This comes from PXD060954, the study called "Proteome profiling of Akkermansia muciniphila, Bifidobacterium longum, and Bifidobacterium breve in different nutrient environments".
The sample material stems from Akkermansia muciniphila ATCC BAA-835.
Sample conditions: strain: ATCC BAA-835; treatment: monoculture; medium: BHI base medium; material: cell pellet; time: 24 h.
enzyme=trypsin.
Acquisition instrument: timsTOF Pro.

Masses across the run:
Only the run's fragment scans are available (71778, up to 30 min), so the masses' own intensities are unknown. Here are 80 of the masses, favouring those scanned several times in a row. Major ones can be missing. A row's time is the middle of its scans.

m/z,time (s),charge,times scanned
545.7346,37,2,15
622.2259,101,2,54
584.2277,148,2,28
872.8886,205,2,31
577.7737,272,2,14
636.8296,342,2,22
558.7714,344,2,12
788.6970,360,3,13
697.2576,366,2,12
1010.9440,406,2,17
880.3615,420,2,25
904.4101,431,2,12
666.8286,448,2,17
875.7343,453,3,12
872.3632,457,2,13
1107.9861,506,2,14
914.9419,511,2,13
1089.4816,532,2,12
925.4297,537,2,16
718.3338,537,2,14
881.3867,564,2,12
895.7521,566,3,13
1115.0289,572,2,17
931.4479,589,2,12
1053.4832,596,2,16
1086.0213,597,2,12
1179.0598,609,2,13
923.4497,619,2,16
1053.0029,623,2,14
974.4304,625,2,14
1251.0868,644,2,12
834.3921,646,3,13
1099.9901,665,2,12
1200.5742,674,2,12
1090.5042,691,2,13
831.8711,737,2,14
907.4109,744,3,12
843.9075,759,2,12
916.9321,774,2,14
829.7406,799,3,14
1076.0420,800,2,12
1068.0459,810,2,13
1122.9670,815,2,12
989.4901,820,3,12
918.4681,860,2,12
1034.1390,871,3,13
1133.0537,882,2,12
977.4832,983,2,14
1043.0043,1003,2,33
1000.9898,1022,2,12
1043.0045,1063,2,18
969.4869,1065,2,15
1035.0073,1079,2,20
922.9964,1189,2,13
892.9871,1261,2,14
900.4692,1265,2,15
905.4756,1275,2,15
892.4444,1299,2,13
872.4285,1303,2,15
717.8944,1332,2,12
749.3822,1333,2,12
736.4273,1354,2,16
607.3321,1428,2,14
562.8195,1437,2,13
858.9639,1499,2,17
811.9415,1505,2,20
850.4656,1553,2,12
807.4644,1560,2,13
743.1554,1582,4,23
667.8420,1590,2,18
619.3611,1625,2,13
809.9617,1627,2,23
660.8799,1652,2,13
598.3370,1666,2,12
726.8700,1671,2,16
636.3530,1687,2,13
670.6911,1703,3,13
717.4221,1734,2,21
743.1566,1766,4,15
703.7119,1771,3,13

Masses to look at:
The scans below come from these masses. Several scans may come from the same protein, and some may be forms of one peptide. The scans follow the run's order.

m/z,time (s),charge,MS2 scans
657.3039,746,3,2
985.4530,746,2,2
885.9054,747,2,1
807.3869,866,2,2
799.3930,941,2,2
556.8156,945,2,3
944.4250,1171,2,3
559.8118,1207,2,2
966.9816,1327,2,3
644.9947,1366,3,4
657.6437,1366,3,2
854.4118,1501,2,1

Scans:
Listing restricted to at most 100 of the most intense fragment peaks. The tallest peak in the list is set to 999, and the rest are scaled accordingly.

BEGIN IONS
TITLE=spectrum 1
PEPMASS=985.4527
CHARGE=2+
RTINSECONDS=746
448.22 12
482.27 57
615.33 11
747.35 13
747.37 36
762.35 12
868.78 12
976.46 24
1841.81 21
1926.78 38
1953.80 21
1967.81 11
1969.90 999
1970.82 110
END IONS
Suggested sequence: AQTFLADPHDNYDPTHK - uncertain, 60%
Peak assignments: {"448.22": "b4", "482.27": "y4", "747.37": "b7", "976.46": "precursor-H2O 2+", "1969.90": "precursor"}

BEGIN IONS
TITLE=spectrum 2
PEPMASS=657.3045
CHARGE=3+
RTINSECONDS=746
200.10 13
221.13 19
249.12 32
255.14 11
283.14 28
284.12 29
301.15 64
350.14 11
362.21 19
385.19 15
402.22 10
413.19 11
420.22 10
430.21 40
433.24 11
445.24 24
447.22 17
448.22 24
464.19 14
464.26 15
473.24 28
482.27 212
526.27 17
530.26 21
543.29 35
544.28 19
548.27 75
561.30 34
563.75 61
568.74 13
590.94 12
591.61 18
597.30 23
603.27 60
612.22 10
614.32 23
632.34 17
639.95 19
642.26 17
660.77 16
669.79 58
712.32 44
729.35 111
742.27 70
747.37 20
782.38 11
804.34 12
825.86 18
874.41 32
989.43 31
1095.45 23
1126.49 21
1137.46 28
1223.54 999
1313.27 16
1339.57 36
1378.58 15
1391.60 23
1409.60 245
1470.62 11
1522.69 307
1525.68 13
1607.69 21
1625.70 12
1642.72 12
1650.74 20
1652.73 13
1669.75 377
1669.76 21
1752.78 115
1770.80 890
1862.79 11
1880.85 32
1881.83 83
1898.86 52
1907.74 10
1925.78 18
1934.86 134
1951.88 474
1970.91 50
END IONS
Suggested sequence: AQTFLADPHDNYDPTHK - secure, 99%
Peak assignments: {"200.10": "b2", "221.13": "internal TF-CO", "249.12": "internal TF", "283.14": "b3-H2O", "284.12": "b3-NH3", "301.15": "b3", "350.14": "internal DPH", "420.22": "a4", "430.21": "b4-H2O", "433.24": "internal TFLA", "447.22": "internal FLAD", "448.22": "b4", "464.19": "internal PHDN", "464.26": "y4-H2O", "482.27": "y4", "543.29": "b5-H2O", "544.28": "b5-NH3", "561.30": "b5", "563.75": "y9 2+", "590.94": "y15 3+", "597.30": "y5", "603.27": "y10-H2O 2+", "614.32": "b6-H2O", "632.34": "b6", "660.77": "y11-H2O 2+", "669.79": "y11 2+", "729.35": "b7-H2O", "742.27": "internal PHDNYD", "747.37": "b7", "874.41": "y7", "989.43": "y8", "1126.49": "y9", "1223.54": "y10", "1391.60": "y12-H2O", "1409.60": "y12", "1470.62": "b13-H2O", "1522.69": "y13", "1652.73": "y14-NH3", "1669.76": "y14", "1752.78": "y15-H2O", "1770.80": "y15", "1880.85": "y16-H2O", "1881.83": "y16-NH3", "1898.86": "y16"}

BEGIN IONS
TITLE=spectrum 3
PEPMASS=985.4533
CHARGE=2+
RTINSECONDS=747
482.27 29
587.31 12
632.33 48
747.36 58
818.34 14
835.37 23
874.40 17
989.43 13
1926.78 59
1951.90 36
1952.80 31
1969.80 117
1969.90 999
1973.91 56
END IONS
Same neutral mass as scan 2, at another charge and at about the same time. Recurring here: scan 2's b6, b7, y4, y7 and y8.
Suggested sequence: AQTFLADPHDNYDPTHK - probable, 90%
Peak assignments: {"482.27": "y4", "632.33": "b6", "747.36": "b7", "835.37": "y14 2+", "874.40": "y7", "989.43": "y8", "1969.90": "precursor"}

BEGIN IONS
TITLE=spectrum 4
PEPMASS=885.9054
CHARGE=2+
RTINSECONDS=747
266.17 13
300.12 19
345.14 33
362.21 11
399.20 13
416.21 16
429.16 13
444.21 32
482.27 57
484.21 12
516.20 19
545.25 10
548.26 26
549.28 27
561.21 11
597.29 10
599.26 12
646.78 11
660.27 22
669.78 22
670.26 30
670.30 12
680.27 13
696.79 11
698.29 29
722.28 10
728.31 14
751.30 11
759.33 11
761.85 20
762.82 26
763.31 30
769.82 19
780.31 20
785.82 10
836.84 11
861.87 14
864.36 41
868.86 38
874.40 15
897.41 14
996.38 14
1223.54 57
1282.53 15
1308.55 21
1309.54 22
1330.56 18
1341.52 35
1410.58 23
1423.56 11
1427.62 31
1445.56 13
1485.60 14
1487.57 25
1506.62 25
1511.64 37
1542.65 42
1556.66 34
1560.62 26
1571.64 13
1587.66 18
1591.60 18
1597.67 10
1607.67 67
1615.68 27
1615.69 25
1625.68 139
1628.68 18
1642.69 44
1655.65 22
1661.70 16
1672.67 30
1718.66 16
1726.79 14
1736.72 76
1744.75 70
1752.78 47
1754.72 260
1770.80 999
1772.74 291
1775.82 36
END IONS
Compared with scan 2, this peptide measures about 199.10 Da lighter. Shared peaks include scan 2's y4, y5, y7, y10 and y11 2+. Moved by the same mass: scan 2's b5 to 362.21 (b3 here), b7 to 548.26 (b5 here).
Suggested sequence: TFLADPHDNYDPTHK - probable, 85%
Peak assignments: {"362.21": "b3", "482.27": "y4", "548.26": "b5", "597.29": "y5", "669.78": "y11 2+", "696.79": "y12-NH3 2+", "761.85": "y13 2+", "874.40": "y7", "897.41": "b8", "1223.54": "y10", "1607.67": "b14-NH3", "1770.80": "precursor"}

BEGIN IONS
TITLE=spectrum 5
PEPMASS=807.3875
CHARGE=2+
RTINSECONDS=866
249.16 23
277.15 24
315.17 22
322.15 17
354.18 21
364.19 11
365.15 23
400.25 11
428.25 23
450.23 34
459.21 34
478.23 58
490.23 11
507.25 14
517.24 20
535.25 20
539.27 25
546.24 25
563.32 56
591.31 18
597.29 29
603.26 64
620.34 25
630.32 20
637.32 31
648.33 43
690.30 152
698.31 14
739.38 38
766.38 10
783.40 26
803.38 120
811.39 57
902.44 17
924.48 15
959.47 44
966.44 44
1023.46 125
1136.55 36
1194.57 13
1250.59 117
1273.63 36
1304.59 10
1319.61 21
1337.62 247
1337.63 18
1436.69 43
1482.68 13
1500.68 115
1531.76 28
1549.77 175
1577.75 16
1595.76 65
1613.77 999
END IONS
Suggested sequence: IYSGGLGYLSGSHM(ox)R - secure, 99%
Peak assignments: {"277.15": "b2", "315.17": "internal SGGL", "322.15": "y2", "364.19": "b3", "365.15": "internal YSGG", "450.23": "a5", "459.21": "y3", "478.23": "b5", "539.27": "y5-CH4SO", "546.24": "y4", "563.32": "a6", "591.31": "b6", "597.29": "y11 2+", "603.26": "y5", "620.34": "a7", "630.32": "b7-H2O", "648.33": "b7", "690.30": "y6", "739.38": "y7-CH4SO", "783.40": "a8", "803.38": "y7", "811.39": "b8", "902.44": "y8-CH4SO", "924.48": "b9", "959.47": "y9-CH4SO", "966.44": "y8", "1023.46": "y9", "1136.55": "y10", "1250.59": "y12", "1273.63": "y13-CH4SO", "1319.61": "y13-H2O", "1337.63": "y13", "1482.68": "y14-H2O", "1500.68": "y14", "1613.77": "precursor"}

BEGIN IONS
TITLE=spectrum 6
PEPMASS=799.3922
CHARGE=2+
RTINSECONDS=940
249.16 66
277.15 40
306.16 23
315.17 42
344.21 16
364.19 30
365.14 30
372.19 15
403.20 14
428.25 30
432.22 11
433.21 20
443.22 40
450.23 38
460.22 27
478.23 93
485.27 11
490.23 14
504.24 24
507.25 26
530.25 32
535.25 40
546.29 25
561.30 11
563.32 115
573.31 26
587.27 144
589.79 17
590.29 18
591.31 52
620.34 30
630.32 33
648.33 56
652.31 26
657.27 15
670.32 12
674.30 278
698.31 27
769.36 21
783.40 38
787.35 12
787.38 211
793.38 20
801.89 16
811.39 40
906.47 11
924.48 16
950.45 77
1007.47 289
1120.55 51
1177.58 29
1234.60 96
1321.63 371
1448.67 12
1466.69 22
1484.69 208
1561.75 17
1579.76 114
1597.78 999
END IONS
Compared with scan 5, the neutral mass is about 15.99 Da lighter. Recurring here: scan 5's b2, b3, b5, b6, b7, b8 and b9. Shifted by that mass: scan 5's y2 to 306.16, y3 to 443.22, y4 to 530.25, y5 to 587.27, y6 to 674.30.
Suggested sequence: IYSGGLGYLSGSHMR - secure, 99%
Peak assignments: {"249.16": "a2", "277.15": "b2", "306.16": "y2", "315.17": "internal SGGL", "364.19": "b3", "365.14": "internal YSGG", "403.20": "b4-H2O", "443.22": "y3", "450.23": "a5", "460.22": "b5-H2O", "478.23": "b5", "504.24": "y9 2+", "530.25": "y4", "563.32": "a6", "573.31": "b6-H2O", "587.27": "y5", "591.31": "b6", "620.34": "a7", "630.32": "b7-H2O", "648.33": "b7", "652.31": "y13-H2O 2+", "657.27": "y6-NH3", "674.30": "y6", "783.40": "a8", "787.38": "y7", "793.38": "b8-H2O", "811.39": "b8", "906.47": "b9-H2O", "924.48": "b9", "950.45": "y8", "1007.47": "y9", "1120.55": "y10", "1177.58": "y11", "1234.60": "y12", "1321.63": "y13", "1466.69": "y14-H2O", "1484.69": "y14", "1597.78": "precursor"}

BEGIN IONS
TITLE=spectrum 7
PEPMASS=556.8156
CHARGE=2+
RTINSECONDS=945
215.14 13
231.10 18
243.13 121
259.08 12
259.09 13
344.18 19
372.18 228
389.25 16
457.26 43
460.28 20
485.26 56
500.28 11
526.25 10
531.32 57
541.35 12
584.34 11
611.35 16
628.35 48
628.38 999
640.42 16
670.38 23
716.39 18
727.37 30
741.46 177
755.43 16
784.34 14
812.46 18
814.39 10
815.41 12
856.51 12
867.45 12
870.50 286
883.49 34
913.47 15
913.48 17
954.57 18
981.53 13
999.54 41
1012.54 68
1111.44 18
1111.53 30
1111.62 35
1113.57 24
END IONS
Suggested sequence: IEELPAAITR - secure, 99%
Peak assignments: {"215.14": "a2", "231.10": "internal EE-CO", "243.13": "b2", "259.09": "internal EE", "344.18": "a3", "372.18": "b3", "389.25": "y3", "457.26": "a4", "460.28": "y4", "485.26": "b4", "500.28": "y9 2+", "531.32": "y5", "611.35": "y6-NH3", "628.38": "y6", "741.46": "y7", "870.50": "y8", "981.53": "y9-H2O", "999.54": "y9"}

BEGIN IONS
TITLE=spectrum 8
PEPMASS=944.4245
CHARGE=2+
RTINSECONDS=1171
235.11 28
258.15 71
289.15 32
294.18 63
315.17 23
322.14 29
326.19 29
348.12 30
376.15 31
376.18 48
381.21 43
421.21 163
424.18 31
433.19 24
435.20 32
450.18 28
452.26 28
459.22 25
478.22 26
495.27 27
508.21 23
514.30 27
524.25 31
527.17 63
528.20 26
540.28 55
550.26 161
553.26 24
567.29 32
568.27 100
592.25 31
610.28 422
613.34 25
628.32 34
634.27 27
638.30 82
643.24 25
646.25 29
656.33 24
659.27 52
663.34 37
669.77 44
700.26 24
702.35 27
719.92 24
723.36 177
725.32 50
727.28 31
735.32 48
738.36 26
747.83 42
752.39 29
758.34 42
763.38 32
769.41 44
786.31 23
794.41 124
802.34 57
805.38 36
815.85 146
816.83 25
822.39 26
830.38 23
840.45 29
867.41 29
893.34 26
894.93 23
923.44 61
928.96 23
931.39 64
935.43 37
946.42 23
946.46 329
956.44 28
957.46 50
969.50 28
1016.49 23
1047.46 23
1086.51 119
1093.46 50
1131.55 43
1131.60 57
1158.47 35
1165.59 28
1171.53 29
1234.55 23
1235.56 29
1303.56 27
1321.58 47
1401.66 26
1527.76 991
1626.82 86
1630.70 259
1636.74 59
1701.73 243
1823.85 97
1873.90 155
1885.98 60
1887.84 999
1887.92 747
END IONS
Suggested sequence: SVAYFSM(ox)EYAIDNSFK - secure, 99%
Peak assignments: {"258.15": "b3", "294.18": "y2", "381.21": "y3", "421.21": "b4", "478.22": "y4-NH3", "527.17": "internal SM(ox)EY", "540.28": "a5", "550.26": "b5-H2O", "568.27": "b5", "610.28": "y5", "723.36": "y6", "725.32": "y12-H2O 2+", "794.41": "y7", "802.34": "b7", "815.85": "y13 2+", "931.39": "b8", "935.43": "precursor-H2O 2+", "957.46": "y8", "1086.51": "y9", "1303.56": "y11-NH3", "1630.70": "y13", "1701.73": "y14", "1887.84": "precursor"}

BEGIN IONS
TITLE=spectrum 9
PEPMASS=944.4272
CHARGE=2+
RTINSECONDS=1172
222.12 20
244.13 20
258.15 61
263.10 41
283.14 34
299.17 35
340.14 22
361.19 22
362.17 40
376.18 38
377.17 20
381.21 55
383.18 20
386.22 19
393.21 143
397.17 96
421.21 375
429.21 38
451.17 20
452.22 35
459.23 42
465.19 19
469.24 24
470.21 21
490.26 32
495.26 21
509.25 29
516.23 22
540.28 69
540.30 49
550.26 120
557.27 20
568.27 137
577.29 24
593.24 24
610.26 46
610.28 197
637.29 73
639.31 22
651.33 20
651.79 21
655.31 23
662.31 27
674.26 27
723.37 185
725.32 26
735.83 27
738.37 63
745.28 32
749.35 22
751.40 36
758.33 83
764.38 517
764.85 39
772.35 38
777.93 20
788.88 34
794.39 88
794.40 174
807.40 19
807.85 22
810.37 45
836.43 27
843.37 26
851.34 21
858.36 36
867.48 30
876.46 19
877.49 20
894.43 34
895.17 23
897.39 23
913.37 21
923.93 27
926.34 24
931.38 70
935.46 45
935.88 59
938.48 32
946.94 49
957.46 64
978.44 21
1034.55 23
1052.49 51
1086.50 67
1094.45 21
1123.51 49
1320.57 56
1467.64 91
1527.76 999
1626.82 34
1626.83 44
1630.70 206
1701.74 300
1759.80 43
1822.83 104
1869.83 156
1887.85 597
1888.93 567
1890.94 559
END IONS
Same precursor as scan 8 and at about the same time. The peaks in common include that scan's y3, y5, y6, y7, y8, y9, y13 and y14.
Suggested sequence: SVAYFSM(ox)EYAIDNSFK - secure, 99%
Peak assignments: {"381.21": "y3", "393.21": "a4", "421.21": "b4", "495.26": "y4", "540.28": "a5", "550.26": "b5-H2O", "568.27": "b5", "610.28": "y5", "637.29": "b6-H2O", "651.79": "y11-H2O 2+", "655.31": "b6", "723.37": "y6", "725.32": "y12-H2O 2+", "794.40": "y7", "913.37": "b8-H2O", "931.38": "b8", "957.46": "y8", "1086.50": "y9", "1094.45": "b9", "1320.57": "y11", "1467.64": "y12", "1630.70": "y13", "1701.74": "y14", "1887.85": "precursor"}
Probably co-isolated: FDVPPSDPGTSLVSLSDR/2 at m/z 944.96, with b2 263.10, b3 362.17, y4 490.26, b7 758.33, y10 1034.55, y15 1527.76, y16 1626.83

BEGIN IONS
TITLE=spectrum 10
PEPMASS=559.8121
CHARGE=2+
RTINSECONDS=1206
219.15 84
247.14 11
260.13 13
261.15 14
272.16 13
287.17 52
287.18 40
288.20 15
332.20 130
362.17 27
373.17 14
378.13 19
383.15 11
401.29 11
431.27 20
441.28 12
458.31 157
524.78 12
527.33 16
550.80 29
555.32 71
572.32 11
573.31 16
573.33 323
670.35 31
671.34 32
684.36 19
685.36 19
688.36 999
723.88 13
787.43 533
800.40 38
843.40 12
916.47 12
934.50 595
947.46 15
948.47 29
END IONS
Suggested sequence: AIFLGAEELR - probable, 90%
Peak assignments: {"288.20": "y2", "332.20": "b3", "431.27": "internal IFLG", "550.80": "precursor-H2O 2+", "573.33": "b6", "787.43": "y7", "934.50": "y8"}

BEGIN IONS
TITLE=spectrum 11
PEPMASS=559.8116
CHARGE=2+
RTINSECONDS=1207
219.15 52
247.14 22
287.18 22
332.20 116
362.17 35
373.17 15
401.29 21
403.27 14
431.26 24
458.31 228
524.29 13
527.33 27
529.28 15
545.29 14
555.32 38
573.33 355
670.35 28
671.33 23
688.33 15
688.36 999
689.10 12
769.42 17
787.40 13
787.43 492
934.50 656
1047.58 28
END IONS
The same precursor as scan 10 and at about the same time. The peaks in common include scan 10's b3, b6, y7 and y8.
Suggested sequence: AIFLGAEELR - probable, 90%
Peak assignments: {"332.20": "b3", "431.26": "internal IFLG", "524.29": "y9 2+", "555.32": "b6-H2O", "573.33": "b6", "769.42": "y7-H2O", "787.43": "y7", "934.50": "y8", "1047.58": "y9"}

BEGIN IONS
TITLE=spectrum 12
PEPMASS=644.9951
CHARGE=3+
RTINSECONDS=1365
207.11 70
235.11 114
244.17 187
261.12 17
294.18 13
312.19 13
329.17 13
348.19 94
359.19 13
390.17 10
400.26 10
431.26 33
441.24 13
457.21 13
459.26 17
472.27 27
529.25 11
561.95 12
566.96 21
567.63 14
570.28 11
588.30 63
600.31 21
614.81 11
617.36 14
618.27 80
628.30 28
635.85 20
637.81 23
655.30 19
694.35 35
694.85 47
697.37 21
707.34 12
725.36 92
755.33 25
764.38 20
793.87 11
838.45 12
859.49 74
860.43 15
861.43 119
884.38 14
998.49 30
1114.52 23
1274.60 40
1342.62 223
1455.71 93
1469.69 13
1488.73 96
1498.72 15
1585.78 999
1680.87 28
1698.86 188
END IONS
Suggested sequence: SFLPTIFEHPYEIDPK - secure, 99%
Peak assignments: {"207.11": "a2", "235.11": "b2", "244.17": "y2", "261.12": "internal PY", "294.18": "internal LPT-H2O", "312.19": "internal LPT", "348.19": "b3", "359.19": "y3", "390.17": "internal PYE", "459.26": "internal FLPT", "472.27": "y4", "566.96": "y14 3+", "588.30": "internal PTIFE", "618.27": "internal PYEID", "637.81": "y10 2+", "694.35": "y11 2+", "694.85": "y11 2+ iso1", "725.36": "internal PTIFEH", "764.38": "y6", "861.43": "y7", "998.49": "y8", "1274.60": "y10", "1488.73": "y12", "1585.78": "y13", "1680.87": "y14-H2O", "1698.86": "y14"}

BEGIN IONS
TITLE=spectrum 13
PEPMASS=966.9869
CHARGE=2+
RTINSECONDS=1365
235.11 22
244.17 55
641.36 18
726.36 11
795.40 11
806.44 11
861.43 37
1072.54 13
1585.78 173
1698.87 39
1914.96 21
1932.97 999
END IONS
The same neutral mass as scan 12, at another charge and at about the same time. Shared peaks include that scan's b2, y2, y7, y13 and y14.
Suggested sequence: SFLPTIFEHPYEIDPK - probable, 90%
Peak assignments: {"235.11": "b2", "244.17": "y2", "641.36": "b6-H2O", "806.44": "b7", "861.43": "y7", "1072.54": "b9", "1585.78": "y13", "1698.87": "y14", "1932.97": "precursor"}

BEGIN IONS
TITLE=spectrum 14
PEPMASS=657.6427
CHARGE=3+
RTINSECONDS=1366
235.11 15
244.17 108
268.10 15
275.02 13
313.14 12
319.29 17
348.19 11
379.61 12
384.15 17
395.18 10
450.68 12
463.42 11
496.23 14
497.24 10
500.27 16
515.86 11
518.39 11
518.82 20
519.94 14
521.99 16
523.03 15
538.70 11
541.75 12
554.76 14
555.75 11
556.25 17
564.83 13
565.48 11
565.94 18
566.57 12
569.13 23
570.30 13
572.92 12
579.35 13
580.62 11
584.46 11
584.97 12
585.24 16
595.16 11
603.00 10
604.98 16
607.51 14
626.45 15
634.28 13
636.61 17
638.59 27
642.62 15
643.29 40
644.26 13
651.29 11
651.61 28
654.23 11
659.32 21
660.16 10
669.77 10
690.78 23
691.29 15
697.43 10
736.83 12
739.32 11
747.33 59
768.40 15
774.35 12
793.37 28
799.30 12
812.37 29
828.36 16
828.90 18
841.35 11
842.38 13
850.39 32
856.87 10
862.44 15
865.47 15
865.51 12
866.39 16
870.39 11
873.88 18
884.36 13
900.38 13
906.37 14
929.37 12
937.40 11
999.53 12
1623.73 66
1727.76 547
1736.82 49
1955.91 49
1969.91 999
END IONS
Suggested sequence: no reliable match

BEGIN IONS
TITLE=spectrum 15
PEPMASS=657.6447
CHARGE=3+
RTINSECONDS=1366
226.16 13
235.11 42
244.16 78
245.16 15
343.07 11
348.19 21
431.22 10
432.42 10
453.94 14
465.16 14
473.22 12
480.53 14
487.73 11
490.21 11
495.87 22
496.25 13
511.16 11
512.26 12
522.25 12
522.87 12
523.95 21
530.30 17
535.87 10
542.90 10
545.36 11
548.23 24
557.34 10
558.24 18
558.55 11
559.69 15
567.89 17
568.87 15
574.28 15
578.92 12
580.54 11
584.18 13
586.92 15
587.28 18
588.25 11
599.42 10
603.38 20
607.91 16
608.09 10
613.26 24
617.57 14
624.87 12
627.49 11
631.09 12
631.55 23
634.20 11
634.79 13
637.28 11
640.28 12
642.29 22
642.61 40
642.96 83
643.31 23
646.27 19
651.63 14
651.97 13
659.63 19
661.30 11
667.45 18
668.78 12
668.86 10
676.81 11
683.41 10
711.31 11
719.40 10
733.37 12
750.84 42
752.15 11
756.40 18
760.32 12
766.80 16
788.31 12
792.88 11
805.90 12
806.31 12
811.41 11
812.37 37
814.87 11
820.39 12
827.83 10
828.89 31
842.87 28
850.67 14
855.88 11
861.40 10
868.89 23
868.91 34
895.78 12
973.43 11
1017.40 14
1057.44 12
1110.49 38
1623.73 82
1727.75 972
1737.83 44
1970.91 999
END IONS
Suggested sequence: unidentified

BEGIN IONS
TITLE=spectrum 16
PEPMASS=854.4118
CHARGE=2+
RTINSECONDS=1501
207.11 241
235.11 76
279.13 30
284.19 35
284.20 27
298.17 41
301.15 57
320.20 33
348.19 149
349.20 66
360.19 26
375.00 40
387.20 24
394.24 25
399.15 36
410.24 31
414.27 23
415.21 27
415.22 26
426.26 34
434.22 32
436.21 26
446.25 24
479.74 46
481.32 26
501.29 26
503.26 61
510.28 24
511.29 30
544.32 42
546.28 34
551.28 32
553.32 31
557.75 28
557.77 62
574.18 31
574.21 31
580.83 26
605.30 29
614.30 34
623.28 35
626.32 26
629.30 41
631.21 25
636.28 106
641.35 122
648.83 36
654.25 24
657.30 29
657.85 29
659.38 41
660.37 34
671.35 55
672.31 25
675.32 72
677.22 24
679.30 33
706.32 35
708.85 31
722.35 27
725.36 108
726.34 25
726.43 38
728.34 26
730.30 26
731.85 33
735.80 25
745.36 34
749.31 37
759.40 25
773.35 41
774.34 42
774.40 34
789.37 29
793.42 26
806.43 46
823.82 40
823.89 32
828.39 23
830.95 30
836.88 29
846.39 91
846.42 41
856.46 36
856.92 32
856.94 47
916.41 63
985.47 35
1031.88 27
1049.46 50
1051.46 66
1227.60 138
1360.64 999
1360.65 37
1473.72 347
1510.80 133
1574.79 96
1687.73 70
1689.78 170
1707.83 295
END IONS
Compared with scan 13, the neutral mass is about 225.15 Da lighter. Shared peaks include that scan's b2. Moved by the same mass: scan 13's y7 to 636.28 (y5 here), y13 to 1360.64 (y11 here), y14 to 1473.72 (y12 here).
Suggested sequence: SFLPTIFEHPYEID - secure, 98%
Peak assignments: {"207.11": "a2", "235.11": "b2", "320.20": "a3", "348.19": "b3", "546.28": "b5", "623.28": "y10-H2O 2+", "636.28": "y5", "641.35": "b6-H2O", "659.38": "b6", "722.35": "b12-H2O 2+", "725.36": "internal PTIFEH", "773.35": "y6", "1049.46": "y8", "1360.64": "y11", "1473.72": "y12", "1574.79": "b13", "1707.83": "precursor"}

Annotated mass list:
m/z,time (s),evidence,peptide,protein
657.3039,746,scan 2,AQTFLADPHDNYDPTHK,Acetolactate synthase (B2UM25)
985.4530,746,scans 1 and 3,AQTFLADPHDNYDPTHK,Acetolactate synthase (B2UM25)
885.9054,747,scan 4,TFLADPHDNYDPTHK,Acetolactate synthase (B2UM25)
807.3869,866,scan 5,IYSGGLGYLSGSHM(ox)R,Alpha-glucan phosphorylase (B2UMC9)
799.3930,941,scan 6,IYSGGLGYLSGSHMR,Alpha-glucan phosphorylase (B2UMC9)
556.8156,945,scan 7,IEELPAAITR,Acetolactate synthase (B2UM25)
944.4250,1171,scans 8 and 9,SVAYFSM(ox)EYAIDNSFK,Alpha-glucan phosphorylase (B2UMC9)
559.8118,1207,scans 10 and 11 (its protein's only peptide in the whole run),AIFLGAEELR,Integrase family protein (B2UR56) (rests on one peptide)
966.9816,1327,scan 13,SFLPTIFEHPYEIDPK,Alpha-glucan phosphorylase (B2UMC9)
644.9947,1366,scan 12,SFLPTIFEHPYEIDPK,Alpha-glucan phosphorylase (B2UMC9)
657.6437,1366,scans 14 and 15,unassigned,-
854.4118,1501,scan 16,SFLPTIFEHPYEID,Alpha-glucan phosphorylase (B2UMC9)

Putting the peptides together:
- Scans 2, 3, 4 and 7: 3 peptides of Acetolactate synthase (Amuc_1650, B2UM25). These scans cover residues 508-524 and 550-559 of its 617 residues. Scan 1 may belong here too.
- Scans 5, 6, 8, 9, 12, 13 and 16: 4 peptides of Alpha-glucan phosphorylase (Amuc_0235, B2UMC9). These scans cover residues 4-19 and 23-53 of its 554 residues.